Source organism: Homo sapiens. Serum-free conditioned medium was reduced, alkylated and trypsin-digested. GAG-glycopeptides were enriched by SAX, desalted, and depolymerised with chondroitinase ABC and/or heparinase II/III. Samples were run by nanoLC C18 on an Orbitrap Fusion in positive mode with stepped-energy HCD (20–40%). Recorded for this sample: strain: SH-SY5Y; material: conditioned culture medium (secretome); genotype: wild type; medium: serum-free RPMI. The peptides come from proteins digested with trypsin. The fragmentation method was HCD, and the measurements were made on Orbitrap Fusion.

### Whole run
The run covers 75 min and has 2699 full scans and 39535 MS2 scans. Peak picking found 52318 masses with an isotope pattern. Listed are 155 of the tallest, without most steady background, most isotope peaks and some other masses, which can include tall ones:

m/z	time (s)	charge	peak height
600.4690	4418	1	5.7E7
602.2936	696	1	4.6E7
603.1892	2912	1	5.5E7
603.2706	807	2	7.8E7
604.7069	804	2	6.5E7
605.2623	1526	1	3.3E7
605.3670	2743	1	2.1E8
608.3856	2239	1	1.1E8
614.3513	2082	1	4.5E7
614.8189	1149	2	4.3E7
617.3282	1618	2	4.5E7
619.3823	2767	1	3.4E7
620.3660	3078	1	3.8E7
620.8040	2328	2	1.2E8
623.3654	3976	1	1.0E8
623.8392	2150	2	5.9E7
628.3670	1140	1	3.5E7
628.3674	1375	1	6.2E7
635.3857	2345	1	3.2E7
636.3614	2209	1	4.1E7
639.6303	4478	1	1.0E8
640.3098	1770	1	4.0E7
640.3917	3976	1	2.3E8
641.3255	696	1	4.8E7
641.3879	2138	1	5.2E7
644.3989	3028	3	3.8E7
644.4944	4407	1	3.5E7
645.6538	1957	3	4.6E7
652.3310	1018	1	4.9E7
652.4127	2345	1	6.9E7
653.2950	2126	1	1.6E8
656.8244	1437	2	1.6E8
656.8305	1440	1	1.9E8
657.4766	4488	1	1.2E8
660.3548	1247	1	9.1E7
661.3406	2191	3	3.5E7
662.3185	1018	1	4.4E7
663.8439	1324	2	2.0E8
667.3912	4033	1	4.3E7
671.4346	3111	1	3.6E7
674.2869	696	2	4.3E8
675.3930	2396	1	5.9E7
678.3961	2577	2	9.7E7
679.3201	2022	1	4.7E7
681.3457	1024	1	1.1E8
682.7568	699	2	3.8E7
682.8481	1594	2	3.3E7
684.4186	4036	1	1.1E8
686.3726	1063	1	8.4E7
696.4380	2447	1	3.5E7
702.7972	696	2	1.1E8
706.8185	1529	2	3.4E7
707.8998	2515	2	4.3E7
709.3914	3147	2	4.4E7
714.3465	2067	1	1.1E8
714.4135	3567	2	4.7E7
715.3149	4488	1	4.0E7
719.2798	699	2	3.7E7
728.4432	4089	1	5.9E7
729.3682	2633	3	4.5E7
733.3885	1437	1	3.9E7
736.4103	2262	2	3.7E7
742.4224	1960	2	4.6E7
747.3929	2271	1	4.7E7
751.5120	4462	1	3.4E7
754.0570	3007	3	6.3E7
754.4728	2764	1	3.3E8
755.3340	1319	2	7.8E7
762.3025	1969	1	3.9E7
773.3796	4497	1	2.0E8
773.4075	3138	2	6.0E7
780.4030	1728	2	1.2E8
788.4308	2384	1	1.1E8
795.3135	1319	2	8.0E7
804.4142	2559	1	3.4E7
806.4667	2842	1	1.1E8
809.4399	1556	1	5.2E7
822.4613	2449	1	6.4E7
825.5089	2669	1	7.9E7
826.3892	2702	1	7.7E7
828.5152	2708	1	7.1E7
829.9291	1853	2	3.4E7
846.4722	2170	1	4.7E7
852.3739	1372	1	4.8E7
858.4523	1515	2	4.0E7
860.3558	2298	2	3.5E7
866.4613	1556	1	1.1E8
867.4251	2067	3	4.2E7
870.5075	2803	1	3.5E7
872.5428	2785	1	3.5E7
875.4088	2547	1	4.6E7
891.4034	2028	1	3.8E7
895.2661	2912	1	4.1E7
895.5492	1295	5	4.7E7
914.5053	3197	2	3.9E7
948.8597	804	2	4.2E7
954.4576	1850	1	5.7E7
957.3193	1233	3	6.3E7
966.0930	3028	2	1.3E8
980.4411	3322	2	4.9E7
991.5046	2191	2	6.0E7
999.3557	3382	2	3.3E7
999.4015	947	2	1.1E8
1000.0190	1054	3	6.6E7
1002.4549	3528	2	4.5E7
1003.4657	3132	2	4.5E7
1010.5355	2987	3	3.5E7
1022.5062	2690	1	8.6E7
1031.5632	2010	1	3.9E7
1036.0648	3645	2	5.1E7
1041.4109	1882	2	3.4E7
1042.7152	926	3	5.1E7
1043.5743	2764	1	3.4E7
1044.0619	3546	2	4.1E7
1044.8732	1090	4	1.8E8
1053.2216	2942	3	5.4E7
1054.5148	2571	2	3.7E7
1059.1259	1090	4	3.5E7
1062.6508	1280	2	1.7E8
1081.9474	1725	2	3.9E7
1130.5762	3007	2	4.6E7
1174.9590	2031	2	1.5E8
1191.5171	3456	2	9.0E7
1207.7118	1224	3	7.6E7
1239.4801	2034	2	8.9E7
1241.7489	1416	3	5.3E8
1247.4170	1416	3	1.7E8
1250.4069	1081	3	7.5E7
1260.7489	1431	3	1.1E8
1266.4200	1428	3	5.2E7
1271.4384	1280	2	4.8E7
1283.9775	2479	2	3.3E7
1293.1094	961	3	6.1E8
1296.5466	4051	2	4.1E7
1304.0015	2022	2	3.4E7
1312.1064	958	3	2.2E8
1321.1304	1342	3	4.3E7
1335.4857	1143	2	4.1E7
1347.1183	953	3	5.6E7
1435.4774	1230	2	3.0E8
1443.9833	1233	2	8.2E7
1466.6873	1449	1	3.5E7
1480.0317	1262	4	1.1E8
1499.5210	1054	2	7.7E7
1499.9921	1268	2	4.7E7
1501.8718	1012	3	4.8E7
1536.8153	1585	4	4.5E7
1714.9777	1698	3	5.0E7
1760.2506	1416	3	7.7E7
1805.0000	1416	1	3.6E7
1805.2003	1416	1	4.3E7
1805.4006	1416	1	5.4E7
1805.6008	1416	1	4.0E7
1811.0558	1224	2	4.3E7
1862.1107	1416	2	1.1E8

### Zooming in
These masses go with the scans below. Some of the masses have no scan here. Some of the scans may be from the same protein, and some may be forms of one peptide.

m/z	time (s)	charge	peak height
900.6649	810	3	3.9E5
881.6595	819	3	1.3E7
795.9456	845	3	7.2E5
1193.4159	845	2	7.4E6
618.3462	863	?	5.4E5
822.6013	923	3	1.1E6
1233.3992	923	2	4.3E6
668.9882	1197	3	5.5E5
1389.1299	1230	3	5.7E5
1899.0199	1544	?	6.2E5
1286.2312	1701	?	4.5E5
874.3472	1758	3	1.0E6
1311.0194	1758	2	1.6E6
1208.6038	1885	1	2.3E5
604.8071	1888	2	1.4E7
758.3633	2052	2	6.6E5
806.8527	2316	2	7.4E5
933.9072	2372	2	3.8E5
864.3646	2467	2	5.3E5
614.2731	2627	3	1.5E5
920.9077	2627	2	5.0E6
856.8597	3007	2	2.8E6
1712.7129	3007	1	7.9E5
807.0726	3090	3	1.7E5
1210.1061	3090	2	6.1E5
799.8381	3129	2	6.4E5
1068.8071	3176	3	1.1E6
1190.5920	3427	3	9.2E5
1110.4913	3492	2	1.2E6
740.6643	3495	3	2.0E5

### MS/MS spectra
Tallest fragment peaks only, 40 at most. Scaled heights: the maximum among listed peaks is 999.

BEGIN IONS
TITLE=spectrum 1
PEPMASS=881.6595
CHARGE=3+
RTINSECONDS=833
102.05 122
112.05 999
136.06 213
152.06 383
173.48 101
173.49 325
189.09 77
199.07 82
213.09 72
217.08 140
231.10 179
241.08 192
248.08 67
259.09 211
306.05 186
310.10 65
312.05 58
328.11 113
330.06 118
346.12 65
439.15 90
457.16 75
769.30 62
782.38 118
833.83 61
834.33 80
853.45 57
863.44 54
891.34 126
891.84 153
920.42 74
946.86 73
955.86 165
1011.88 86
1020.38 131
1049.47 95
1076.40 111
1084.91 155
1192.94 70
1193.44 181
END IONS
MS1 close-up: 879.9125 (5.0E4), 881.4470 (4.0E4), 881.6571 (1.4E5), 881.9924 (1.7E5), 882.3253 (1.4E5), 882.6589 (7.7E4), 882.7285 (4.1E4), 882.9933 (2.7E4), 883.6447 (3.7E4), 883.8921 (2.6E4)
Possible sequences:
- EESEEEEDEDDEEEEEEEKEK (secure, 99%)
Source protein: Protein DEK (DEK, P35659)
Annotated peaks: a1 at 102.05, a2 at 231.10, b2-H2O at 241.08, b2 at 259.09, b3-H2O at 328.11, b3 at 346.12, b4-H2O at 457.16, y12 2+ at 769.30, y13 2+ at 833.83, y13 2+ isotope at 834.33, y14 2+ at 891.34, y14 2+ isotope at 891.84, y7 at 920.42, y15-H2O 2+ at 946.86, y15 2+ at 955.86, y16-NH3 2+ at 1011.88, y16 2+ at 1020.38, y8 at 1049.47, y17 2+ at 1084.91, y19 2+ at 1192.94, y19 2+ isotope at 1193.44

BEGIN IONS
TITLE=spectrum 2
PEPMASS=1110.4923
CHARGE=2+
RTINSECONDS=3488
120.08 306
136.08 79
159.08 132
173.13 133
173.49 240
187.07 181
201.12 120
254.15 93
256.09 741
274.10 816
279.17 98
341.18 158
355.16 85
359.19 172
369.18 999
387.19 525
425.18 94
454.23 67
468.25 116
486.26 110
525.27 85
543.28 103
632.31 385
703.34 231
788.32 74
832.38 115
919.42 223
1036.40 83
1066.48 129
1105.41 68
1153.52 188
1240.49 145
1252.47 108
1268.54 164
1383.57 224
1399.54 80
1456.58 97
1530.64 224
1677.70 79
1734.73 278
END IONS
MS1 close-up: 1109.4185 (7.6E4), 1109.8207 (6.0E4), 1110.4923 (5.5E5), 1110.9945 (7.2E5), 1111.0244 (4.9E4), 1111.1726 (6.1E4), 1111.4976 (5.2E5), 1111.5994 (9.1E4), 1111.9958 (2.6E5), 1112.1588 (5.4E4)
Possible sequences:
- DASIVGFFDDSFSEAHSEFL (secure, 99%)
Source protein: Protein disulfide-isomerase A3 (PDIA3, P30101)
Annotated peaks: immonium F at 120.08, a2 at 159.08, SI-CO internal at 173.13, b2 at 187.07, SI internal at 201.12, b3-H2O at 256.09, b3 at 274.10, y2 at 279.17, a4 at 359.19, b4-H2O at 369.18, b4 at 387.19, SEAH internal at 425.18, b5-H2O at 468.25, b5 at 486.26, b6-H2O at 525.27, b6 at 543.28, y5 at 632.31, y6 at 703.34, y7 at 832.38, y8 at 919.42, y9 at 1066.48, y10 at 1153.52, y11 at 1268.54, y12 at 1383.57, y13 at 1530.64, y14 at 1677.70, y15 at 1734.73

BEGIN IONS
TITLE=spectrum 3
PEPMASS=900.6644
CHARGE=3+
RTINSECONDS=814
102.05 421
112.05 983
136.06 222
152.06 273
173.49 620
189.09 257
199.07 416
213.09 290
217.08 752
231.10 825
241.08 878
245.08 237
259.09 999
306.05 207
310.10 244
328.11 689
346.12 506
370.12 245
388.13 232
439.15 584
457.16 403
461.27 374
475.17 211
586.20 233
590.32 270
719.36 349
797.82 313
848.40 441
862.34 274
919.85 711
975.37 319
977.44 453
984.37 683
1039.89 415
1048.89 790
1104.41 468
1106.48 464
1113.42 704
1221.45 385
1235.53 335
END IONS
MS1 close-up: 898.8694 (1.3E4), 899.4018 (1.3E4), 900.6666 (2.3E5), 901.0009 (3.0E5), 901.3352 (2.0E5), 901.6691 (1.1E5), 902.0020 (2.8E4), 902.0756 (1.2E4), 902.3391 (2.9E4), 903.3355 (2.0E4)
Against scan 1, the neutral mass is about 57.01 Da heavier. Recurring here: that scan's b2 and b3. Shifted by that mass, divided by the ion's charge: that scan's y7 to 977.44, y8 to 1106.48, y12 2+ to 797.82, y13 2+ to 862.34, y14 2+ to 919.85.
Possible sequences:
- EESEEEEDEDDEEEEEEEK(cam)EK (uncertain, 60%)
- EESEEEEDEDDEEEEEEEKE(cam)K (outside chance, 5%)
- EESEEEEDEDDEEEEEEEKEK(cam) (outside chance, 5%)
The fragments leave the site open.
Source protein: Protein DEK (DEK, P35659), if the peptide is right
Annotated peaks (top candidate): a1 at 102.05, ES-CO internal at 189.09, ES-H2O internal at 199.07, ES internal at 217.08, a2 at 231.10, b2-H2O at 241.08, ED internal at 245.08, b2 at 259.09, b3-H2O at 328.11, b3 at 346.12, EEE-H2O internal at 370.12, EEE internal at 388.13, b4-H2O at 457.16, y3 at 461.27, b4 at 475.17, b5-H2O at 586.20, y4 at 590.32, y5 at 719.36, y12 2+ at 797.82, y6 at 848.40, y13 2+ at 862.34, y14 2+ at 919.85, y15-H2O 2+ at 975.37, y7 at 977.44, y15 2+ at 984.37, y16-H2O 2+ at 1039.89, y16 2+ at 1048.89, y17-H2O 2+ at 1104.41, y8 at 1106.48, y17 2+ at 1113.42, y19 2+ at 1221.45, y9 at 1235.53

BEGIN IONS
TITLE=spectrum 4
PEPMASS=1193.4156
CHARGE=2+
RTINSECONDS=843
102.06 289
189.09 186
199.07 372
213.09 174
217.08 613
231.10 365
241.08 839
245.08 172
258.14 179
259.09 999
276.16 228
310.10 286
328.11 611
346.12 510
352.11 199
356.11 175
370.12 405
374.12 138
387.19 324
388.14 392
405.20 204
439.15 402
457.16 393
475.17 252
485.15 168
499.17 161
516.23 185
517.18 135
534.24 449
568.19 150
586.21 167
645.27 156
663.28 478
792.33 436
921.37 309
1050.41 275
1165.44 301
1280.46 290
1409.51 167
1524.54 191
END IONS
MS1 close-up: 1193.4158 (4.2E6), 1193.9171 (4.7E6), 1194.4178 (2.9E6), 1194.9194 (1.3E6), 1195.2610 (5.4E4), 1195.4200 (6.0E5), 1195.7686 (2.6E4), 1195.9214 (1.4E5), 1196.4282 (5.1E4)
Against scan 1, the neutral mass is about 257.14 Da lighter. Recurring here: that scan's b2 and b3. Shifted by that mass: scan 1's y7 to 663.28 (y5 here), y8 to 792.33 (y6 here).
Possible sequences:
- EESEEEEDEDDEEEEEEEK (secure, 99%)
Source protein: Protein DEK (DEK, P35659)
Annotated peaks: a1 at 102.06, ES-CO internal at 189.09, ES-H2O internal at 199.07, ES internal at 217.08, a2 at 231.10, b2-H2O at 241.08, ED internal at 245.08, y2-H2O at 258.14, b2 at 259.09, y2 at 276.16, b3-H2O at 328.11, b3 at 346.12, EED-H2O internal at 356.11, EEE-H2O internal at 370.12, EED internal at 374.12, y3-H2O at 387.19, EEE internal at 388.14, y3 at 405.20, b4-H2O at 457.16, b4 at 475.17, y4-H2O at 516.23, EEEE internal at 517.18, y4 at 534.24, b5-H2O at 586.21, y5-H2O at 645.27, y5 at 663.28, y6 at 792.33, y7 at 921.37, y8 at 1050.41, y9 at 1165.44, y10 at 1280.46, y11 at 1409.51, y12 at 1524.54

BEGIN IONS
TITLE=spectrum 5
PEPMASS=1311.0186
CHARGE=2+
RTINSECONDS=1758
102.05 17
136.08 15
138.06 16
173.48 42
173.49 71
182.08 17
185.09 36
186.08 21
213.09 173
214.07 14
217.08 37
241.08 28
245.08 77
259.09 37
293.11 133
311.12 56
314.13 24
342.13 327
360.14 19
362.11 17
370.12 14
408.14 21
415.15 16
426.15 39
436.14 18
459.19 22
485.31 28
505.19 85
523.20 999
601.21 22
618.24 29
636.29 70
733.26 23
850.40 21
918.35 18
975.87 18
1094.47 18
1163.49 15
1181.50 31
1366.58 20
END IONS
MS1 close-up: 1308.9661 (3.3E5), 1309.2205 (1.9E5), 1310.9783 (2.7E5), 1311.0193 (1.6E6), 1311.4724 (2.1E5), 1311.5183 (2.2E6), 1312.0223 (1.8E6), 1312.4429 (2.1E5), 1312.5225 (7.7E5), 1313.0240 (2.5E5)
Possible sequences:
- DTSENADGQSDENKDDYTIPDEY (probable, 90%)
Source protein: Matrin-3 (MATR3, P43243)
Annotated peaks: immonium E at 102.05, immonium Y at 136.08, y1 at 182.08, PD-CO internal at 185.09, PD internal at 213.09, b2 at 217.08, DE internal at 245.08, y2-H2O at 293.11, y2 at 311.12, PDE internal at 342.13, y3-H2O at 408.14, b4-H2O at 415.15, y3 at 426.15, y4-H2O at 505.19, y4 at 523.20, b6-NH3 at 601.21, b6 at 618.24, y5 at 636.29, b7 at 733.26, b9 at 918.35

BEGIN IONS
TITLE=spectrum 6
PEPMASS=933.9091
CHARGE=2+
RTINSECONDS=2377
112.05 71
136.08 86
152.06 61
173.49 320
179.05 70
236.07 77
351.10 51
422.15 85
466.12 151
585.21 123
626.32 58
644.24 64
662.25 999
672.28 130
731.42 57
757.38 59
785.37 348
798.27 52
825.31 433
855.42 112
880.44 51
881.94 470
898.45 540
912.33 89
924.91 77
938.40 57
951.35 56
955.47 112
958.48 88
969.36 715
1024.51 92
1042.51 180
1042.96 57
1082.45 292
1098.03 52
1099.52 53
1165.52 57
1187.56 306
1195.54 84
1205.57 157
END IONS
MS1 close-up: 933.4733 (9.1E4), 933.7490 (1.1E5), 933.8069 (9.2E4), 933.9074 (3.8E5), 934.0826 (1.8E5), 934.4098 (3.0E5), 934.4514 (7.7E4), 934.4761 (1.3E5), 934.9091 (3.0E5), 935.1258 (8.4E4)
Possible sequences:
- LDQEDALLGSYPVDDGC(cam) (secure, 99%)
Source protein: Tubulin-folding cofactor B (TBCB, Q99426)
Annotated peaks: immonium Y at 136.08, y1 at 179.05, y2 at 236.07, y3 at 351.10, y4 at 466.12, y6-H2O at 644.24, y6 at 662.25, b6 at 672.28, b7 at 785.37, y7 at 825.31, b8-H2O at 880.44, b8 at 898.45, prec-H2O 2+ at 924.91, y9-H2O at 951.35, b9 at 955.47, y9 at 969.36, b10 at 1042.51, y10 at 1082.45, b11-H2O at 1187.56, y11 at 1195.54, b11 at 1205.57

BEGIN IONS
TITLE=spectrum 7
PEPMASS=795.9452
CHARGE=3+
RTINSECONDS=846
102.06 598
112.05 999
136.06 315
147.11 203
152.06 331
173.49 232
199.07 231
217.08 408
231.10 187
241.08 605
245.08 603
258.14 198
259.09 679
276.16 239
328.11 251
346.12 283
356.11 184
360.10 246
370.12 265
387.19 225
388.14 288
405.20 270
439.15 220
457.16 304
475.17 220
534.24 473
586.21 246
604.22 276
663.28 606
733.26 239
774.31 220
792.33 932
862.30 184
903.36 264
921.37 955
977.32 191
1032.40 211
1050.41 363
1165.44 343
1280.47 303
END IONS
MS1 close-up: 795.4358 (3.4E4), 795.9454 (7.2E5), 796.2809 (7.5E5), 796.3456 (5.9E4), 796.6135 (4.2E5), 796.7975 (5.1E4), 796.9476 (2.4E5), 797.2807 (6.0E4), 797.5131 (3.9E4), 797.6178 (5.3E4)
Same neutral mass as scan 4, at another charge and at about the same time. Recurring here: that scan's y3, y4, y5, y6, y7, y8, y9 and y10.
Possible sequences:
- EESEEEEDEDDEEEEEEEK (secure, 99%)
Source protein: Protein DEK (DEK, P35659)
Annotated peaks: a1 at 102.06, y1 at 147.11, ES-H2O internal at 199.07, ES internal at 217.08, a2 at 231.10, b2-H2O at 241.08, ED internal at 245.08, y2-H2O at 258.14, b2 at 259.09, y2 at 276.16, b3-H2O at 328.11, b3 at 346.12, DED internal at 360.10, EEE-H2O internal at 370.12, y3-H2O at 387.19, EEE internal at 388.14, y3 at 405.20, b4-H2O at 457.16, b4 at 475.17, y4 at 534.24, b5-H2O at 586.21, b5 at 604.22, y5 at 663.28, y6-H2O at 774.31, y6 at 792.33, b7 at 862.30, y7-H2O at 903.36, y7 at 921.37, b8 at 977.32, y8-H2O at 1032.40, y8 at 1050.41, y9 at 1165.44, y10 at 1280.47

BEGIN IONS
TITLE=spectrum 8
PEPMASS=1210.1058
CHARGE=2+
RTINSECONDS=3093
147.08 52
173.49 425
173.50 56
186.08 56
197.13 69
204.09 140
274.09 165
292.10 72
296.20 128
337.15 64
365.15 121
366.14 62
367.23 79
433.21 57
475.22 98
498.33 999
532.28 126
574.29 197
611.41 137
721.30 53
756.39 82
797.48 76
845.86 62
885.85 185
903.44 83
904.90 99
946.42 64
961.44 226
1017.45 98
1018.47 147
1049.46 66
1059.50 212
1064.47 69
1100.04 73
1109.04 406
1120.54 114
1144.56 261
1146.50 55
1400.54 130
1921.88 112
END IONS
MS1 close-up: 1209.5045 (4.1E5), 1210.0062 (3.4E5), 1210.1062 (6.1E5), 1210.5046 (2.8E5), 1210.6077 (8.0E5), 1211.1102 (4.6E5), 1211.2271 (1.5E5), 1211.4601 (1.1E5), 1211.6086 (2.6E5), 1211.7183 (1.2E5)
Possible sequences:
- TFSHELSDFGLESTAGEIPVVAI (probable, 90%)
Source protein: Protein disulfide-isomerase A3 (PDIA3, P30101)
Annotated peaks: PV internal at 197.13, PVV internal at 296.20, PVVA internal at 367.23, DFGL internal at 433.21, y5 at 498.33, y6 at 611.41, y8 at 797.48, b17 2+ at 904.90, b18 2+ at 961.44, b20 2+ at 1059.50, b9 at 1064.47, b21-H2O 2+ at 1100.04, b21 2+ at 1109.04, b22 2+ at 1144.56, b18 at 1921.88

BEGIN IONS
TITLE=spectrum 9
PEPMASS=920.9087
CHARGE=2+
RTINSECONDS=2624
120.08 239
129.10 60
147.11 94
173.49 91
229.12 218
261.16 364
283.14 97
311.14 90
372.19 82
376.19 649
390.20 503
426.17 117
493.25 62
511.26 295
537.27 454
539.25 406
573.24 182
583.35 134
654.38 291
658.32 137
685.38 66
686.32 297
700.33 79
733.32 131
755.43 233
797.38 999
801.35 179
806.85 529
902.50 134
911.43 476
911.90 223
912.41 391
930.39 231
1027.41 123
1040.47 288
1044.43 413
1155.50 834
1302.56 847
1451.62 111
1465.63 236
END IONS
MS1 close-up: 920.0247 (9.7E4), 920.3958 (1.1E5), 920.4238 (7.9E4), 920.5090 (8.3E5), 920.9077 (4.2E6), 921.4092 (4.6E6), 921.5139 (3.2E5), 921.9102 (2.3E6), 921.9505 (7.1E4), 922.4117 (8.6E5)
Possible sequences:
- IDFYFDENPYFENK (secure, 99%)
Source protein: Protein SET (SET, Q01105) (or a close relative)
Annotated peaks: immonium F at 120.08, y1-H2O at 129.10, y1 at 147.11, b2 at 229.12, y2 at 261.16, FY-CO internal at 283.14, FY internal at 311.14, y3-H2O at 372.19, b3 at 376.19, y3 at 390.20, DFY internal at 426.17, a4 at 511.26, y4 at 537.27, b4 at 539.25, DFYF internal at 573.24, a5 at 658.32, b5 at 686.32, y5 at 700.33, y11 2+ at 733.32, y6 at 797.38, b6 at 801.35, y12 2+ at 806.85, y7 at 911.43, prec-H2O 2+ at 911.90, prec-H2O 2+ isotope at 912.41, b7 at 930.39, b8-NH3 at 1027.41, y8 at 1040.47, b8 at 1044.43, y9 at 1155.50, y10 at 1302.56, b11 at 1451.62, y11 at 1465.63

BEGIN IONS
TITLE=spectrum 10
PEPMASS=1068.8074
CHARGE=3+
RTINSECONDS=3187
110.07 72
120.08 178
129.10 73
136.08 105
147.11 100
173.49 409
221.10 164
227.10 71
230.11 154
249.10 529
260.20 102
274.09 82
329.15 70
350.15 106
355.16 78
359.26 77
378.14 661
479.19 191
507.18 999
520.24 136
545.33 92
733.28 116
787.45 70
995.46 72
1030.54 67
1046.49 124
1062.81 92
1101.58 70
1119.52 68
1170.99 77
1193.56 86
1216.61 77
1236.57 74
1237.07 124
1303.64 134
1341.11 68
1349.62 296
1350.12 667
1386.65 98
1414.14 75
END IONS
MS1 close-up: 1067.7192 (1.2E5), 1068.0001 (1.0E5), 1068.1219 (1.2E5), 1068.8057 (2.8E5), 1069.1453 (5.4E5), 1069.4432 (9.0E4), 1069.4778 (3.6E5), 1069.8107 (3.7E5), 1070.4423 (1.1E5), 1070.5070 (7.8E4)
Possible sequences:
- (pyro)-QHEEPESFFTWFTDHSDAGADELGEVIK (secure, 99%)
Source protein: Protein SET (SET, Q01105)
Annotated peaks: immonium H at 110.07, immonium F at 120.08, y1-H2O at 129.10, y1 at 147.11, a2 at 221.10, EP internal at 227.10, b2 at 249.10, y2 at 260.20, a3 at 350.15, y3 at 359.26, b3 at 378.14, a4 at 479.19, b4 at 507.18, y5 at 545.33, b6 at 733.28, y7 at 787.45, y18 2+ at 995.46, y10 at 1030.54, prec-H2O 3+ at 1062.81, y11 at 1101.58, y20 2+ at 1119.52, y12 at 1216.61, y22 2+ at 1236.57, y22 2+ isotope at 1237.07, y13 at 1303.64, y24-NH3 2+ at 1341.11, y24 2+ at 1349.62, y24 2+ isotope at 1350.12, y25 2+ at 1414.14

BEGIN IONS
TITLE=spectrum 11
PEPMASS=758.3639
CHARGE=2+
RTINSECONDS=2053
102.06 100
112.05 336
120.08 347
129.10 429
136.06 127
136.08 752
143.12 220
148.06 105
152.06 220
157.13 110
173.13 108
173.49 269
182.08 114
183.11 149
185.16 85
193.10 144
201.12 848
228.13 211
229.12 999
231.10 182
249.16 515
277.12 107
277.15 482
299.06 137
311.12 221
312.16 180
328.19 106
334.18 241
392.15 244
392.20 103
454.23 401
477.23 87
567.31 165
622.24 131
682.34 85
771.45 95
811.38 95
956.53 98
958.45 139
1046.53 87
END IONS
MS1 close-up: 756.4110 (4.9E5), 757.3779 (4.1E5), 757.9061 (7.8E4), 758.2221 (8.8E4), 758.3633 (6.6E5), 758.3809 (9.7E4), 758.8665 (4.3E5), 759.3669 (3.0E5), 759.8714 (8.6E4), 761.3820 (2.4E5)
Possible sequences:
- VEVTEFEDIKSGY (secure, 99%)
Source protein: Protein SET (SET, Q01105) (or a close relative)
Annotated peaks: immonium E at 102.06, immonium F at 120.08, immonium Y at 136.08, y1 at 182.08, a2 at 201.12, b2 at 229.12, TE internal at 231.10, EF internal at 277.12, b3 at 328.19, FED internal at 392.15, y4 at 454.23, VTEF internal at 477.23, y5 at 567.31, y6 at 682.34, y7 at 811.38, y8 at 958.45

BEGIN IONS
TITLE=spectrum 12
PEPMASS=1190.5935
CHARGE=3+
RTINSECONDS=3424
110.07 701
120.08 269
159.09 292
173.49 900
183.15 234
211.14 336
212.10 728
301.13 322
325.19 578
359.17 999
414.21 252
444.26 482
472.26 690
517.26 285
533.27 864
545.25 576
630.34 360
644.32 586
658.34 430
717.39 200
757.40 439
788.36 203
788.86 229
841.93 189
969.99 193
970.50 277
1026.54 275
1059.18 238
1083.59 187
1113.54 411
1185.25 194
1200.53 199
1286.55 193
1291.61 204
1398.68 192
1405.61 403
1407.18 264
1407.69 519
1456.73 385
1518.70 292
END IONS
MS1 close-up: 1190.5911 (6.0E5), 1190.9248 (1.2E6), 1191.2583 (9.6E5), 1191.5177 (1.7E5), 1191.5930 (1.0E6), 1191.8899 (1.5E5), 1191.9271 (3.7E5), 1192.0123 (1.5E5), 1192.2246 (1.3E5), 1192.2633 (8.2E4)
Possible sequences:
- IPNFWVTTFVNHPQVSALLGEEDEEALHYLT (probable, 90%)
Source protein: Protein SET (SET, Q01105)
Annotated peaks: immonium H at 110.07, immonium F at 120.08, immonium W at 159.09, a2 at 183.15, b2 at 211.14, PN internal at 212.10, HY internal at 301.13, b3 at 325.19, PNF internal at 359.17, LHY internal at 414.21, a4 at 444.26, b4 at 472.26, y4 at 533.27, PNFW internal at 545.25, a5 at 630.34, PNFWV internal at 644.32, b5 at 658.34, y6 at 717.39, b6 at 757.40, b17 2+ at 969.99, b17 2+ isotope at 970.50, b18 2+ at 1026.54, y25-NH3 2+ at 1398.68, y12 at 1405.61, y25 2+ at 1407.18, y25 2+ isotope at 1407.69, b12 at 1456.73, y13 at 1518.70

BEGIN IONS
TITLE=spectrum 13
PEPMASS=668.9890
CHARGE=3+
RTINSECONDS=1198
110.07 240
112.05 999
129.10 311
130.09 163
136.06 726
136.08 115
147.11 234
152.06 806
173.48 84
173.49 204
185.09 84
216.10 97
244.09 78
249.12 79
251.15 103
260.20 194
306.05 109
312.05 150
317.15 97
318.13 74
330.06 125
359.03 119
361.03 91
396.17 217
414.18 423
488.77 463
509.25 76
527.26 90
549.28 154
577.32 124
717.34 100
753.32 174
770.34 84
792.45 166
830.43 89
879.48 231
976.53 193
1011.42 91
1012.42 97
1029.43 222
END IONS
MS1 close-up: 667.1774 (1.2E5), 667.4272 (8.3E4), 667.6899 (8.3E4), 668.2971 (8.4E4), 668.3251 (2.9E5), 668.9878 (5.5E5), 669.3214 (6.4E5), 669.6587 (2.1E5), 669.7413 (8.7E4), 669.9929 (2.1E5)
Possible sequences:
- EFHLNESGDPSSKSTEIK (secure, 99%)
Source protein: Protein SET (SET, Q01105)
Annotated peaks: immonium H at 110.07, y1-H2O at 129.10, y1-NH3 at 130.09, y1 at 147.11, PS internal at 185.09, NE-CO internal at 216.10, NE internal at 244.09, a2 at 249.12, HL internal at 251.15, y2 at 260.20, STE internal at 318.13, b3-H2O at 396.17, b3 at 414.18, y9 2+ at 488.77, b4-H2O at 509.25, b4 at 527.26, y5 at 577.32, b6-NH3 at 753.32, b6 at 770.34, y7 at 792.45, y8 at 879.48, y9 at 976.53, b9-H2O at 1011.42, b9-H2O isotope at 1012.42, b9 at 1029.43

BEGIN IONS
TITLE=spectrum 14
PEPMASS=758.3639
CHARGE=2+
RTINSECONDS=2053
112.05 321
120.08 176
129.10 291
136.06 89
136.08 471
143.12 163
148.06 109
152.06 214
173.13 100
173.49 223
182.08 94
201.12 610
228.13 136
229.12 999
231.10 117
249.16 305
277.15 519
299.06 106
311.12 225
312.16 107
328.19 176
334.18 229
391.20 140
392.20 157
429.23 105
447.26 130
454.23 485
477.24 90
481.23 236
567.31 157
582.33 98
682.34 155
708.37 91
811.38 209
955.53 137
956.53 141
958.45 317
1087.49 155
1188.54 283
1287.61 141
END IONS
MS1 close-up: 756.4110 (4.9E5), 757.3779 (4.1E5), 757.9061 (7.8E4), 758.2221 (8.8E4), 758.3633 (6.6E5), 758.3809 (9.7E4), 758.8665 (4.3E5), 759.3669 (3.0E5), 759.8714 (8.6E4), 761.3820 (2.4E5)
The same precursor as scan 11 and at about the same time. Shared peaks include scan 11's b2, b3, y1, y4, y5, y6, y7 and y8.
Possible sequences:
- VEVTEFEDIKSGY (secure, 99%)
Source protein: Protein SET (SET, Q01105) (or a close relative)
Annotated peaks: immonium F at 120.08, immonium Y at 136.08, y1 at 182.08, a2 at 201.12, b2 at 229.12, TE internal at 231.10, b3 at 328.19, b4 at 429.23, y4 at 454.23, VTEF internal at 477.24, y5 at 567.31, y6 at 682.34, y7 at 811.38, y8 at 958.45, y9 at 1087.49, y10 at 1188.54, y11 at 1287.61

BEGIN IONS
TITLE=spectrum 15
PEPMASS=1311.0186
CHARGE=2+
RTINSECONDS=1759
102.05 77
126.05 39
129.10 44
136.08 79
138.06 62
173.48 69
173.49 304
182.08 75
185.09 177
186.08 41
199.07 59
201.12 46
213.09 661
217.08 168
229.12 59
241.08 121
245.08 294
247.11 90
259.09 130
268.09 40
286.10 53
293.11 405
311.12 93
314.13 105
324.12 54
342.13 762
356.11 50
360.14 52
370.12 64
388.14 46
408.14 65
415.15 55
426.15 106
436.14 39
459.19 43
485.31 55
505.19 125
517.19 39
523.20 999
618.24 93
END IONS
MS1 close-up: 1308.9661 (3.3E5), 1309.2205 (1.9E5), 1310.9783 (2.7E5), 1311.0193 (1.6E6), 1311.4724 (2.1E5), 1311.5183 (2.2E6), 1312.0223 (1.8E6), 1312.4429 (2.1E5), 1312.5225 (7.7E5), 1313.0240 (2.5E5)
The same precursor as scan 5 and at about the same time. Recurring here: scan 5's b2, b6, y1, y2, y3 and y4.
Possible sequences:
- DTSENADGQSDENKDDYTIPDEY (probable, 90%)
Source protein: Matrin-3 (MATR3, P43243)
Annotated peaks: immonium E at 102.05, immonium Y at 136.08, y1 at 182.08, b2-H2O at 199.07, b2 at 217.08, b3-H2O at 286.10, y2-H2O at 293.11, y2 at 311.12, PDE-H2O internal at 324.12, PDE internal at 342.13, y3-H2O at 408.14, b4-H2O at 415.15, y3 at 426.15, y4-H2O at 505.19, y4 at 523.20, b6 at 618.24

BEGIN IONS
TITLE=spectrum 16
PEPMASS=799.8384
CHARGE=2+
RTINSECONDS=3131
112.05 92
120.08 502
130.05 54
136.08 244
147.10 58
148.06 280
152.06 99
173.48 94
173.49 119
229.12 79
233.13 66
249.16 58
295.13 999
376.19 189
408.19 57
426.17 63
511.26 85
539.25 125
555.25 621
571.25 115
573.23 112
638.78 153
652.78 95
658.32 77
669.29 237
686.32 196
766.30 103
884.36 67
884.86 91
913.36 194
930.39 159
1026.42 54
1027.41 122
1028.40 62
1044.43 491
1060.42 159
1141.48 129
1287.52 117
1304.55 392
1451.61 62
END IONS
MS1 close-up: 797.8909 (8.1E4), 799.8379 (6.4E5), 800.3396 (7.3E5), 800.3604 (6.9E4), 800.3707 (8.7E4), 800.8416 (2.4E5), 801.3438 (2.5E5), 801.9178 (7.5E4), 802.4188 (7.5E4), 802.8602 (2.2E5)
Relative to scan 9, this peptide measures about 242.14 Da lighter. The peaks in common include scan 9's b2, b3, b4, b5, b7, b8 and b11. Moved by the same mass: that scan's y3 to 148.06 (y1 here), y4 to 295.13 (y2 here), y6 to 555.25 (y4 here), y7 to 669.29 (y5 here), y9 to 913.36 (y7 here).
Possible sequences:
- IDFYFDENPYFE (secure, 99%)
Source protein: Protein SET (SET, Q01105) (or a close relative)
Annotated peaks: immonium F at 120.08, y1-H2O at 130.05, immonium Y at 136.08, y1 at 148.06, b2 at 229.12, y2 at 295.13, b3 at 376.19, PYF internal at 408.19, DFY internal at 426.17, a4 at 511.26, b4 at 539.25, y4 at 555.25, DFYF internal at 573.23, a5 at 658.32, y5 at 669.29, b5 at 686.32, y7 at 913.36, b7 at 930.39, b8-H2O at 1026.42, b8-NH3 at 1027.41, b8 at 1044.43, y8 at 1060.42, b9 at 1141.48, b10-NH3 at 1287.52, b10 at 1304.55, b11 at 1451.61

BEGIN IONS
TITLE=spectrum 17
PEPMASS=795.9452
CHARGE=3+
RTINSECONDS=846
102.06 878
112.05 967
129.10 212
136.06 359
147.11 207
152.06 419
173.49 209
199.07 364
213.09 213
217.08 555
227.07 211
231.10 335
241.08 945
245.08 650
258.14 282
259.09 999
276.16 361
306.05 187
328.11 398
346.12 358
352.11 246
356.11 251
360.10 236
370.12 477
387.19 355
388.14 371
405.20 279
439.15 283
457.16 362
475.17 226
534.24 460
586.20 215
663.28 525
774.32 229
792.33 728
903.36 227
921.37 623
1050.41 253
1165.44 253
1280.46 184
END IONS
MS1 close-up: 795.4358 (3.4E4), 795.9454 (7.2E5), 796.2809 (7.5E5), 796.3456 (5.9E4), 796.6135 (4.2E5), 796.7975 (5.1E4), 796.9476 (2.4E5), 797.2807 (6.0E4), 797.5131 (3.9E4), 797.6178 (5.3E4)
Same precursor as scan 7 and at about the same time. Shared peaks include that scan's y3, y4, y5, y6, y7, y8, y9 and y10.
Possible sequences:
- EESEEEEDEDDEEEEEEEK (secure, 99%)
Source protein: Protein DEK (DEK, P35659)
Annotated peaks: a1 at 102.06, y1-H2O at 129.10, y1 at 147.11, ES-H2O internal at 199.07, ES internal at 217.08, ED-H2O internal at 227.07, a2 at 231.10, b2-H2O at 241.08, ED internal at 245.08, y2-H2O at 258.14, b2 at 259.09, y2 at 276.16, b3-H2O at 328.11, b3 at 346.12, DED internal at 360.10, EEE-H2O internal at 370.12, y3-H2O at 387.19, EEE internal at 388.14, y3 at 405.20, b4-H2O at 457.16, b4 at 475.17, y4 at 534.24, b5-H2O at 586.20, y5 at 663.28, y6-H2O at 774.32, y6 at 792.33, y7-H2O at 903.36, y7 at 921.37, y8 at 1050.41, y9 at 1165.44, y10 at 1280.46

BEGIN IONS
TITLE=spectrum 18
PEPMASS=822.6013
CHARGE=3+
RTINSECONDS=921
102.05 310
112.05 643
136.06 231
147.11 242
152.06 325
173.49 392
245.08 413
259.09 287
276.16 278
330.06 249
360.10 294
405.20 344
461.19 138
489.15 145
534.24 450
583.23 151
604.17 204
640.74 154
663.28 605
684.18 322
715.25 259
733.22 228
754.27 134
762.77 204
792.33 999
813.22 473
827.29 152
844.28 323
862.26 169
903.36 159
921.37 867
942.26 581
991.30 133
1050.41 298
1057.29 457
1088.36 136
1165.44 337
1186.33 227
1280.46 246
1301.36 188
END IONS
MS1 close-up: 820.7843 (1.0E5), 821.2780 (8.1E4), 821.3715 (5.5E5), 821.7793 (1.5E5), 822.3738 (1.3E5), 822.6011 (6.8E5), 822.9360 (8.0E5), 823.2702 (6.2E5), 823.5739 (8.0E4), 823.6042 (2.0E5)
Relative to scan 4, the neutral mass is about 79.97 Da heavier. Recurring here: that scan's y3, y4, y5, y6, y7, y8, y9 and y10.
Possible sequences:
- EES(ph)EEEEDEDDEEEEEEEK (probable, 95%)
Source protein: Protein DEK (DEK, P35659)
Annotated peaks: a1 at 102.05, y1 at 147.11, ED internal at 245.08, b2 at 259.09, y2 at 276.16, DED internal at 360.10, y3 at 405.20, y7 2+ at 461.19, EDED internal at 489.15, y4 at 534.24, y9 2+ at 583.23, y10 2+ at 640.74, y5 at 663.28, b5 at 684.18, b6-H3PO4 at 715.25, y12 2+ at 762.77, y6 at 792.33, b6 at 813.22, y13 2+ at 827.29, b7-H3PO4 at 844.28, y7-H2O at 903.36, y7 at 921.37, b7 at 942.26, y8 at 1050.41, b8 at 1057.29, b9-H3PO4 at 1088.36, y9 at 1165.44, b9 at 1186.33, y10 at 1280.46, b10 at 1301.36

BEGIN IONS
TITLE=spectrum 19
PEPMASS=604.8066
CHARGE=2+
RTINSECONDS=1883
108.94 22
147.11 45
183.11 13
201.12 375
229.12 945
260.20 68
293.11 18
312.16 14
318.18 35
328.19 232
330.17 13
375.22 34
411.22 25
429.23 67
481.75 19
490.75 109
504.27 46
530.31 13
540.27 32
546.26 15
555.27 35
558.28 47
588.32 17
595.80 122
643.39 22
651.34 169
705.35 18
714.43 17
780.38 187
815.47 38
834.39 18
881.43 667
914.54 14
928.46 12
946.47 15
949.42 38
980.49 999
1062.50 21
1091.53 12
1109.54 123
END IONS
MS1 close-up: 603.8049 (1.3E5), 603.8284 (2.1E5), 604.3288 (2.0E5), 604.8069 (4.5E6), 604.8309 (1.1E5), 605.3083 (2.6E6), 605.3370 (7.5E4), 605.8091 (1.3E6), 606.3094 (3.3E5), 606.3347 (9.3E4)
Compared with scan 11, the neutral mass is about 307.11 Da lighter. Shared peaks include scan 11's b2 and b3. Shifted by that mass: that scan's y4 to 147.11 (y1 here), y5 to 260.20 (y2 here), y6 to 375.22 (y3 here), y7 to 504.27 (y4 here), y8 to 651.34 (y5 here).
Possible sequences:
- VEVTEFEDIK (secure, 99%)
Source protein: Protein SET (SET, Q01105) (or a close relative)
Annotated peaks: y1 at 147.11, a2 at 201.12, b2 at 229.12, y2 at 260.20, EVT-H2O internal at 312.16, b3 at 328.19, EVT internal at 330.17, y3 at 375.22, b4-H2O at 411.22, b4 at 429.23, y8-H2O 2+ at 481.75, y8 2+ at 490.75, y4 at 504.27, b5-H2O at 540.27, y9-H2O 2+ at 546.26, y9 2+ at 555.27, b5 at 558.28, prec-H2O 2+ at 595.80, y5 at 651.34, b6 at 705.35, y6 at 780.38, b7 at 834.39, y7 at 881.43, b8 at 949.42, y8 at 980.49, b9 at 1062.50, y9-H2O at 1091.53, y9 at 1109.54

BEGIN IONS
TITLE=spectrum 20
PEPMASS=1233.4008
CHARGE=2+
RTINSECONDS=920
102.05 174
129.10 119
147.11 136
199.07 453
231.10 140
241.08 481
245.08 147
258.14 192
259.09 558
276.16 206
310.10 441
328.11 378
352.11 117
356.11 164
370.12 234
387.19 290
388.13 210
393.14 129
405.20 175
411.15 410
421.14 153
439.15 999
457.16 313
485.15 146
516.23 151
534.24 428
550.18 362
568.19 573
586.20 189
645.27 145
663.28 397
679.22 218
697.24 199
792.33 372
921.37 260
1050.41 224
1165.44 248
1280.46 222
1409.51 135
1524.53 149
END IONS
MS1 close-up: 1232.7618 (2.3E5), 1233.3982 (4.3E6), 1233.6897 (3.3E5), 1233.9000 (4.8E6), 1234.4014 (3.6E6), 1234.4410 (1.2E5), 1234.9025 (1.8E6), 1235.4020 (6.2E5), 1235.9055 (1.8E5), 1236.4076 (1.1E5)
The same neutral mass as scan 18, in a different charge state and at about the same time. Recurring here: scan 18's y3, y4, y5, y6, y7, y8, y9 and y10.
Possible sequences:
- EES(ph)EEEEDEDDEEEEEEEK (probable, 85%)
Source protein: Protein DEK (DEK, P35659)
Annotated peaks: a1 at 102.05, y1-H2O at 129.10, y1 at 147.11, a2 at 231.10, b2-H2O at 241.08, ED internal at 245.08, y2-H2O at 258.14, b2 at 259.09, y2 at 276.16, b3-H3PO4 at 328.11, EEE-H2O internal at 370.12, y3-H2O at 387.19, EEE internal at 388.13, y3 at 405.20, b4-H3PO4 at 457.16, y4-H2O at 516.23, y4 at 534.24, b5-H3PO4 at 586.20, y5-H2O at 645.27, y5 at 663.28, y6 at 792.33, y7 at 921.37, y8 at 1050.41, y9 at 1165.44, y10 at 1280.46, y11 at 1409.51, y12 at 1524.53

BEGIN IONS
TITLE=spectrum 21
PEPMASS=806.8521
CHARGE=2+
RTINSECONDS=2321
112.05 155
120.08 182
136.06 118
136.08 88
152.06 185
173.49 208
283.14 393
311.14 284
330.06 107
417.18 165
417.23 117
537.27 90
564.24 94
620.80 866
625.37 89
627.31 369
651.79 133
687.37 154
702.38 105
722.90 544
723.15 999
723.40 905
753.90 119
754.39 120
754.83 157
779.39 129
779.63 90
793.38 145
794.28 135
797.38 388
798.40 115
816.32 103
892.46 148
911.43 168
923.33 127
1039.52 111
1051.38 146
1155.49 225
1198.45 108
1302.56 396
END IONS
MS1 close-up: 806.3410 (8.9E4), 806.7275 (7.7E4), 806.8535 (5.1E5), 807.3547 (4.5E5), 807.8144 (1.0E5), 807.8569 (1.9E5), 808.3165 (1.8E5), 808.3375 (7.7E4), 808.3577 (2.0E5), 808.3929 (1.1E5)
Relative to scan 9, the neutral mass is about 228.11 Da lighter. Shared peaks include scan 9's y4, y6, y7, y9 and y10. Shifted by that mass: that scan's b4 to 311.14 (b2 here), b8 to 816.32 (b6 here).
Possible sequences:
- FYFDENPYFENK (probable, 90%)
Source protein: Protein SET (SET, Q01105) (or a close relative)
Annotated peaks: immonium F at 120.08, immonium Y at 136.08, a2 at 283.14, b2 at 311.14, y4 at 537.27, y10 2+ at 651.79, y6 at 797.38, b6 at 816.32, y7 at 911.43, y9 at 1155.49, y10 at 1302.56

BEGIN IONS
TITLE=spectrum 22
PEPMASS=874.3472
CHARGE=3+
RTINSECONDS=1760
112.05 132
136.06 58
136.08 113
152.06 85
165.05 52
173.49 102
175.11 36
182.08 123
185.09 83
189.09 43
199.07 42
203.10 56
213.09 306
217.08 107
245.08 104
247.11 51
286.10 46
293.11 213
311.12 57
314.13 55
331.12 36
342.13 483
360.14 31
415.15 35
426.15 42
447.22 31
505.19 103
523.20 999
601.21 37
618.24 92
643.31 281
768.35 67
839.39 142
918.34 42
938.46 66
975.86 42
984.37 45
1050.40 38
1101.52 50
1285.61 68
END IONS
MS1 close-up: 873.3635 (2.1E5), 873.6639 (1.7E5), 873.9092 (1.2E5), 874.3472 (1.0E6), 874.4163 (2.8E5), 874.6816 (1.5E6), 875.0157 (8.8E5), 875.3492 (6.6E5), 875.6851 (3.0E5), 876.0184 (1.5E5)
Same neutral mass as scan 5, in a different charge state and at about the same time. The peaks in common include that scan's b2, b6, b9, y1, y2, y3 and y4.
Possible sequences:
- DTSENADGQSDENKDDYTIPDEY (probable, 90%)
Source protein: Matrin-3 (MATR3, P43243)
Annotated peaks: immonium Y at 136.08, y1 at 182.08, PD-CO internal at 185.09, a2 at 189.09, b2-H2O at 199.07, PD internal at 213.09, b2 at 217.08, DE internal at 245.08, b3-H2O at 286.10, y2-H2O at 293.11, y2 at 311.12, SEN internal at 331.12, PDE internal at 342.13, b4-H2O at 415.15, y3 at 426.15, y4-H2O at 505.19, y4 at 523.20, b6-NH3 at 601.21, b6 at 618.24, b9 at 918.34, b18-H2O 2+ at 984.37

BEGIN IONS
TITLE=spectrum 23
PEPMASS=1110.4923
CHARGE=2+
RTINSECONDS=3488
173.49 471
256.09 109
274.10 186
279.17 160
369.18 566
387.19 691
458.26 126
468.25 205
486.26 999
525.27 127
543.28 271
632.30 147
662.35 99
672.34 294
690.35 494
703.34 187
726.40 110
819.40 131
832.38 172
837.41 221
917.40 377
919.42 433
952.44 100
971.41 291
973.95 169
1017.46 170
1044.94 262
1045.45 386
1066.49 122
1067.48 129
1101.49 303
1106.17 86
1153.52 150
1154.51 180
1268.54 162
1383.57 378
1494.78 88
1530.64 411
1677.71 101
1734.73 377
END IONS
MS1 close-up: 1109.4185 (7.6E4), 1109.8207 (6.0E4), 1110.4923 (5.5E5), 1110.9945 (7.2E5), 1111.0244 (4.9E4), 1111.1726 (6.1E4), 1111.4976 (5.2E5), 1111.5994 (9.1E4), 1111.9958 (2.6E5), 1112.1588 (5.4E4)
The same precursor as scan 2 and at about the same time. The peaks in common include that scan's y8, y9, y10, y11, y12, y13, y14 and y15.
Possible sequences:
- DASIVGFFDDSFSEAHSEFL (secure, 99%)
Source protein: Protein disulfide-isomerase A3 (PDIA3, P30101)
Annotated peaks: b3-H2O at 256.09, b3 at 274.10, y2 at 279.17, b4-H2O at 369.18, b4 at 387.19, a5 at 458.26, b5-H2O at 468.25, b5 at 486.26, b6-H2O at 525.27, b6 at 543.28, y5 at 632.30, a7 at 662.35, b7-H2O at 672.34, b7 at 690.35, y6 at 703.34, b8-H2O at 819.40, y7 at 832.38, b8 at 837.41, y16 2+ at 917.40, y8 at 919.42, b9 at 952.44, b18 2+ at 971.41, y17 2+ at 973.95, y18 2+ at 1017.46, b19 2+ at 1044.94, b19 2+ isotope at 1045.45, y9 at 1066.49, b10 at 1067.48, prec-H2O 2+ at 1101.49, y10 at 1153.52, b11 at 1154.51, y11 at 1268.54, y12 at 1383.57, y13 at 1530.64, y14 at 1677.71, y15 at 1734.73

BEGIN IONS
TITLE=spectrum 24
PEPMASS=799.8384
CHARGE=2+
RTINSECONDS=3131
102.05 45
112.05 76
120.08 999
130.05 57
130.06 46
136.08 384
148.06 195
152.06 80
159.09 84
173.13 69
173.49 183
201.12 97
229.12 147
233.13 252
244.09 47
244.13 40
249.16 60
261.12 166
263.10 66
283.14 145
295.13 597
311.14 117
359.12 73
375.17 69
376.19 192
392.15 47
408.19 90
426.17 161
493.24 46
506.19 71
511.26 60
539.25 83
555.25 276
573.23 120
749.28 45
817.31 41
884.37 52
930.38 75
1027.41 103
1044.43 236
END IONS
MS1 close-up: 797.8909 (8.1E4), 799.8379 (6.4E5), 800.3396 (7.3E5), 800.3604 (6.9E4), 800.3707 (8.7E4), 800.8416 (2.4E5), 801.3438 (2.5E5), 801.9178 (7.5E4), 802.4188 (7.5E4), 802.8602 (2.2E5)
Same precursor as scan 16 and at about the same time. The peaks in common include scan 16's b2, b3, b4, b7, b8, y1, y2 and y4.
Possible sequences:
- IDFYFDENPYFE (secure, 99%)
Source protein: Protein SET (SET, Q01105) (or a close relative)
Annotated peaks: immonium E at 102.05, immonium F at 120.08, y1-H2O at 130.05, immonium Y at 136.08, y1 at 148.06, a2 at 201.12, b2 at 229.12, PY-CO internal at 233.13, EN internal at 244.09, PY internal at 261.12, DF internal at 263.10, FY-CO internal at 283.14, y2 at 295.13, FY internal at 311.14, DEN internal at 359.12, NPY internal at 375.17, b3 at 376.19, FDE internal at 392.15, PYF internal at 408.19, DFY internal at 426.17, FDEN internal at 506.19, a4 at 511.26, b4 at 539.25, y4 at 555.25, DFYF internal at 573.23, b7 at 930.38, b8-NH3 at 1027.41, b8 at 1044.43

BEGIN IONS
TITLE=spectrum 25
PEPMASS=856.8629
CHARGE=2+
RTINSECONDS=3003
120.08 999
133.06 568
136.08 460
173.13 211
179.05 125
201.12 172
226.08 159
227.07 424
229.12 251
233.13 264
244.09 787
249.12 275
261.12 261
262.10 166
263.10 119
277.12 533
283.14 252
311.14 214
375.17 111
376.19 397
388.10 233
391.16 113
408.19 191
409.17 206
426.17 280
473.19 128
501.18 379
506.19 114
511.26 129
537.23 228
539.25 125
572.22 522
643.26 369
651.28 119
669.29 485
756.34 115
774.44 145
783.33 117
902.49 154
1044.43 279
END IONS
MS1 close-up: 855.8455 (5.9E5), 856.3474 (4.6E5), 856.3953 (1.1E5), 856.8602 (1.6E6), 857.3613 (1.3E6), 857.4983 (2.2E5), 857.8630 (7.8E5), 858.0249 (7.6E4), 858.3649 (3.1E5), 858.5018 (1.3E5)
Compared with scan 16, this peptide measures about 114.05 Da heavier. Shared peaks include that scan's b2, b3, b4 and b8. Shifted by that mass: that scan's y1 to 262.10 (y2 here), y2 to 409.17 (y3 here), y4 to 669.29 (y5 here), y5 to 783.33 (y6 here).
Possible sequences:
- IDFYFDENPYFEN (secure, 99%)
Source protein: Protein SET (SET, Q01105) (or a close relative)
Annotated peaks: immonium F at 120.08, y1 at 133.06, immonium Y at 136.08, a2 at 201.12, b2 at 229.12, PY-CO internal at 233.13, y2-H2O at 244.09, FE-CO internal at 249.12, PY internal at 261.12, y2 at 262.10, DF internal at 263.10, FE internal at 277.12, FY-CO internal at 283.14, FY internal at 311.14, NPY internal at 375.17, b3 at 376.19, y3-H2O at 391.16, PYF internal at 408.19, y3 at 409.17, DFY internal at 426.17, FDEN internal at 506.19, a4 at 511.26, PYFE internal at 537.23, b4 at 539.25, y5-H2O at 651.28, y5 at 669.29, y6 at 783.33, b8 at 1044.43

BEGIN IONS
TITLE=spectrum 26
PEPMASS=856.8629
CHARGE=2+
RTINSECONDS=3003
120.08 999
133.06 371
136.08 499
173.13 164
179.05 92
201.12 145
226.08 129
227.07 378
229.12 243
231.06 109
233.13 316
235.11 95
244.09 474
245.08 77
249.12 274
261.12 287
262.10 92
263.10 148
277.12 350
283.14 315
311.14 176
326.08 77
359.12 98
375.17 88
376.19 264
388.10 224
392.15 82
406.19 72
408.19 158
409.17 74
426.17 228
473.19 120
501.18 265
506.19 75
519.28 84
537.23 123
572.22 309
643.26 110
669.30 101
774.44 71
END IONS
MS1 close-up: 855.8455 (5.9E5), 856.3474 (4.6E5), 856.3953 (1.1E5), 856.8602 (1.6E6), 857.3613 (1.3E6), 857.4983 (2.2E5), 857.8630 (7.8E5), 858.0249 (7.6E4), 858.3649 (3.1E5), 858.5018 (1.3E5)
Same precursor as scan 25 and at about the same time. Recurring here: scan 25's b2, b3, y1, y2 and y3.
Possible sequences:
- IDFYFDENPYFEN (secure, 99%)
Source protein: Protein SET (SET, Q01105) (or a close relative)
Annotated peaks: immonium F at 120.08, y1 at 133.06, immonium Y at 136.08, a2 at 201.12, b2 at 229.12, PY-CO internal at 233.13, DF-CO internal at 235.11, y2-H2O at 244.09, y2-NH3 at 245.08, FE-CO internal at 249.12, PY internal at 261.12, y2 at 262.10, DF internal at 263.10, FE internal at 277.12, FY-CO internal at 283.14, FY internal at 311.14, DEN internal at 359.12, NPY internal at 375.17, b3 at 376.19, y3-NH3 at 392.15, PYF internal at 408.19, y3 at 409.17, DFY internal at 426.17, FDEN internal at 506.19, PYFE internal at 537.23

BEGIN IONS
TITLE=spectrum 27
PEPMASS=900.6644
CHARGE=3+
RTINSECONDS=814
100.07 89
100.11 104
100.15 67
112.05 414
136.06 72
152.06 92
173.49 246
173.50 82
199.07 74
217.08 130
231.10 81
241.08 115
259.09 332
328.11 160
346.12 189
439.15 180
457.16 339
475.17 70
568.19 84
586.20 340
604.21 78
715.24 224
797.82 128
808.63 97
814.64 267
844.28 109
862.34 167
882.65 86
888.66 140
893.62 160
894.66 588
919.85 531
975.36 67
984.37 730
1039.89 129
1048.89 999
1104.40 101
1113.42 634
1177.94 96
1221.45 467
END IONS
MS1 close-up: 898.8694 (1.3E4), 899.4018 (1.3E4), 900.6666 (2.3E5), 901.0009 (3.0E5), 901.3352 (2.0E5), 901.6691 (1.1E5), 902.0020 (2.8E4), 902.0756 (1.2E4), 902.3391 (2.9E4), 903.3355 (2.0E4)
Possible sequences: unknown

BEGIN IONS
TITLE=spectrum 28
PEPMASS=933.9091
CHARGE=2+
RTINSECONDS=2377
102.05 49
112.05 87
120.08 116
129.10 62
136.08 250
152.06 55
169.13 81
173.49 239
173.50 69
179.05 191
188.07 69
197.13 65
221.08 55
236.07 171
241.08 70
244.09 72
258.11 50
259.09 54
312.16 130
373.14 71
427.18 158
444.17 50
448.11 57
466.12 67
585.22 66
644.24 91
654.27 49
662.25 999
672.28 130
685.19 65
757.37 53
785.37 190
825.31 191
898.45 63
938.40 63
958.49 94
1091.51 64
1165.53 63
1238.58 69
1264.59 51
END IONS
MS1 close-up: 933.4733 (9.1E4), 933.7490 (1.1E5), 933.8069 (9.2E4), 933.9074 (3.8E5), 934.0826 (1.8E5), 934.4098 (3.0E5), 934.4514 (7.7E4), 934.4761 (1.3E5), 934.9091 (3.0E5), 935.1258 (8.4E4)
The same precursor as scan 6 and at about the same time. The peaks in common include that scan's b6, b7, b8, y1, y2, y4, y6 and y7.
Possible sequences:
- LDQEDALLGSYPVDDGC(cam) (secure, 99%)
Source protein: Tubulin-folding cofactor B (TBCB, Q99426)
Annotated peaks: immonium E at 102.05, immonium Y at 136.08, PV-CO internal at 169.13, y1 at 179.05, PV internal at 197.13, y2 at 236.07, DQ internal at 244.09, QE internal at 258.11, PVD internal at 312.16, DQE internal at 373.14, PVDD internal at 427.18, QEDA internal at 444.17, y4-H2O at 448.11, y4 at 466.12, y6-H2O at 644.24, b6-H2O at 654.27, y6 at 662.25, b6 at 672.28, b7 at 785.37, y7 at 825.31, b8 at 898.45

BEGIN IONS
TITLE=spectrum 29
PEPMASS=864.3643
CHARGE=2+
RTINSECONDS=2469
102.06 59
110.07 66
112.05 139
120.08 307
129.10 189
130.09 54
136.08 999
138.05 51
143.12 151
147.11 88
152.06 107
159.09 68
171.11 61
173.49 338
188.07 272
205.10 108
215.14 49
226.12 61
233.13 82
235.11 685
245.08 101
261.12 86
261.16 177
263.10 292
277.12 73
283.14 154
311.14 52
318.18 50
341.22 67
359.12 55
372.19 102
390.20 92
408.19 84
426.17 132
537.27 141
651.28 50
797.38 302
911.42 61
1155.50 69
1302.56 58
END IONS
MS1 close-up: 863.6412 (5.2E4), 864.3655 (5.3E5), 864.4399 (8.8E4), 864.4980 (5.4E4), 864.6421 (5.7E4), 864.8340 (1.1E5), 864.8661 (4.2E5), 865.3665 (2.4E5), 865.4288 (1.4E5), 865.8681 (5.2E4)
Compared with scan 9, this peptide measures about 113.09 Da lighter. Recurring here: that scan's y1, y2, y3, y4, y6, y7, y9 and y10. Moved by the same mass: that scan's b3 to 263.10 (b2 here), b4 to 426.17 (b3 here).
Possible sequences:
- DFYFDENPYFENK (secure, 99%)
Source protein: Protein SET (SET, Q01105) (or a close relative)
Annotated peaks: immonium E at 102.06, immonium F at 120.08, y1-H2O at 129.10, y1-NH3 at 130.09, immonium Y at 136.08, y1 at 147.11, PY-CO internal at 233.13, a2 at 235.11, DE internal at 245.08, PY internal at 261.12, y2 at 261.16, b2 at 263.10, FE internal at 277.12, FY-CO internal at 283.14, FY internal at 311.14, DEN internal at 359.12, y3-H2O at 372.19, y3 at 390.20, PYF internal at 408.19, b3 at 426.17, y4 at 537.27, PYFEN internal at 651.28, y6 at 797.38, y7 at 911.42, y9 at 1155.50, y10 at 1302.56

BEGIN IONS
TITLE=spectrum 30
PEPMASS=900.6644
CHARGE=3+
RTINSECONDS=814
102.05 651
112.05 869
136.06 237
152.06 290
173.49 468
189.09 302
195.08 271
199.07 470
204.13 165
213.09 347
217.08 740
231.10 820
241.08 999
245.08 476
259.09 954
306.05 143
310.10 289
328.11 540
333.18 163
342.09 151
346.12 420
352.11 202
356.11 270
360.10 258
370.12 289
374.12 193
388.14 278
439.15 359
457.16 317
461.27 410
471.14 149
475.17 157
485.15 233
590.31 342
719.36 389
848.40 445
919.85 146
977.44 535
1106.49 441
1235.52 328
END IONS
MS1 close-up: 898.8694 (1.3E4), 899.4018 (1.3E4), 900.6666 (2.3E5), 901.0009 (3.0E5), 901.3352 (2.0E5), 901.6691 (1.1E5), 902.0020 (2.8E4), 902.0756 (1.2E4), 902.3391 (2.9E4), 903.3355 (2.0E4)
Compared with scan 1, this peptide measures about 57.01 Da heavier. The peaks in common include that scan's b2 and b3. Moved by the same mass, divided by the ion's charge: that scan's y7 to 977.44, y8 to 1106.49, y14 2+ to 919.85.
Possible sequences:
- EESEEEEDEDDEEEEEEEKEK(cam) (favoured, 65%)
- EESEEEEDEDDEEEEEEEKE(cam)K (outside chance, 5%)
The fragments leave the site open.
Source protein: Protein DEK (DEK, P35659), if the peptide is right
Annotated peaks (top candidate): a1 at 102.05, ES-CO internal at 189.09, ES-H2O internal at 199.07, y1 at 204.13, ES internal at 217.08, a2 at 231.10, b2-H2O at 241.08, ED internal at 245.08, b2 at 259.09, b3-H2O at 328.11, y2 at 333.18, DED-H2O internal at 342.09, b3 at 346.12, EED-H2O internal at 356.11, DED internal at 360.10, EEE-H2O internal at 370.12, EED internal at 374.12, EEE internal at 388.14, b4-H2O at 457.16, y3 at 461.27, b4 at 475.17, y4 at 590.31, y5 at 719.36, y6 at 848.40, y14 2+ at 919.85, y7 at 977.44, y8 at 1106.49, y9 at 1235.52

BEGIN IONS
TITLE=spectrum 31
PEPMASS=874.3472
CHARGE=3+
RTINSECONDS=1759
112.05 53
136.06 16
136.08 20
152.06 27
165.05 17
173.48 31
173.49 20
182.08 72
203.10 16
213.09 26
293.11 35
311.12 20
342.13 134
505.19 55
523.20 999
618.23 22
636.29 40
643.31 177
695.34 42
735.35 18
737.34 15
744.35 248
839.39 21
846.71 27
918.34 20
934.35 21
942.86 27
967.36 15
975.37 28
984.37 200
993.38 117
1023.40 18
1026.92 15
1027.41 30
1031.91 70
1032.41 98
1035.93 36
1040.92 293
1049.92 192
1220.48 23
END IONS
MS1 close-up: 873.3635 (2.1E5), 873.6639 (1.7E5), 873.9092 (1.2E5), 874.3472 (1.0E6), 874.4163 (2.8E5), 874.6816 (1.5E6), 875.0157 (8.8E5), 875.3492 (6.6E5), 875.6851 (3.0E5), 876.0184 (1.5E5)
The same precursor as scan 22 and at about the same time. The peaks in common include scan 22's b6, b9, y1, y2 and y4.
Possible sequences:
- DTSENADGQSDENKDDYTIPDEY (probable, 90%)
Source protein: Matrin-3 (MATR3, P43243)
Annotated peaks: immonium Y at 136.08, y1 at 182.08, PD internal at 213.09, y2-H2O at 293.11, y2 at 311.12, PDE internal at 342.13, y4-H2O at 505.19, y4 at 523.20, b6 at 618.23, y5 at 636.29, y6 at 737.34, b9 at 918.34, b17-NH3 2+ at 934.35, b17 2+ at 942.86, b18-H2O 2+ at 984.37, b18 2+ at 993.38, b19-H2O 2+ at 1040.92, b19 2+ at 1049.92, b22 2+ at 1220.48

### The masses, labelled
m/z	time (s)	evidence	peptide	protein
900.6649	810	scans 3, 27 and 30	EESEEEEDEDDEEEEEEEKEK(cam) (uncertain)	DEK, if the peptide is right
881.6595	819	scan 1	EESEEEEDEDDEEEEEEEKEK	DEK
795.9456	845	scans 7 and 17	EESEEEEDEDDEEEEEEEK	DEK
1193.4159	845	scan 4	EESEEEEDEDDEEEEEEEK	DEK
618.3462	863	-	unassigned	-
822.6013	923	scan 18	EES(ph)EEEEDEDDEEEEEEEK	DEK
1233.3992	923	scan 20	EES(ph)EEEEDEDDEEEEEEEK	DEK
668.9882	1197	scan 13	EFHLNESGDPSSKSTEIK	SET
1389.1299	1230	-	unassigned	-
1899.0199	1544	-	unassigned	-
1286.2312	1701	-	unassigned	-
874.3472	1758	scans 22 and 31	DTSENADGQSDENKDDYTIPDEY	MATR3
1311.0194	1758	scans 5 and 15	DTSENADGQSDENKDDYTIPDEY	MATR3
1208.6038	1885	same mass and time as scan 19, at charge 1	VEVTEFEDIK	SET (or a close relative)
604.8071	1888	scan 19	VEVTEFEDIK	SET (or a close relative)
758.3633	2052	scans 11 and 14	VEVTEFEDIKSGY	SET (or a close relative)
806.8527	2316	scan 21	FYFDENPYFENK	SET (or a close relative)
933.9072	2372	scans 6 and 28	LDQEDALLGSYPVDDGC(cam)	TBCB
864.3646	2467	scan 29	DFYFDENPYFENK	SET (or a close relative)
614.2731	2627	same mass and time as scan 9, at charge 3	IDFYFDENPYFENK	SET (or a close relative)
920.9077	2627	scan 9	IDFYFDENPYFENK	SET (or a close relative)
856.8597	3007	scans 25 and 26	IDFYFDENPYFEN	SET (or a close relative)
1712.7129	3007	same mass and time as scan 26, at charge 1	IDFYFDENPYFEN	SET (or a close relative)
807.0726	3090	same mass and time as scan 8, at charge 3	TFSHELSDFGLESTAGEIPVVAI	PDIA3
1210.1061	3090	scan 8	TFSHELSDFGLESTAGEIPVVAI	PDIA3
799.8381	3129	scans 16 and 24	IDFYFDENPYFE	SET (or a close relative)
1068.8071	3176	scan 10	(pyro)-QHEEPESFFTWFTDHSDAGADELGEVIK	SET
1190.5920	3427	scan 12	IPNFWVTTFVNHPQVSALLGEEDEEALHYLT	SET
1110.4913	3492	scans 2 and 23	DASIVGFFDDSFSEAHSEFL	PDIA3
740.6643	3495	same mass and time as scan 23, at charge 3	DASIVGFFDDSFSEAHSEFL	PDIA3

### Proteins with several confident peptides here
- Scans 1, 4, 7, 17, 18 and 20: 2 peptides of Protein DEK (DEK, P35659). These scans cover residues 30-50 of its 375 residues. Scans 3 and 30 may belong here too.
- Scans 2, 8 and 23: 2 peptides of Protein disulfide-isomerase A3 (PDIA3, P30101). These scans cover residues 153-172 and 306-328 of its 505 residues.
- Scans 9, 10, 11, 12, 13, 14, 16, 19, 21, 24, 25, 26 and 29: 10 peptides of Protein SET (SET, Q01105). These scans cover residues 91-121, 123-135, 137-150, 155-172 and 195-222 of its 290 residues. 7 of the peptides could also come from a close relative.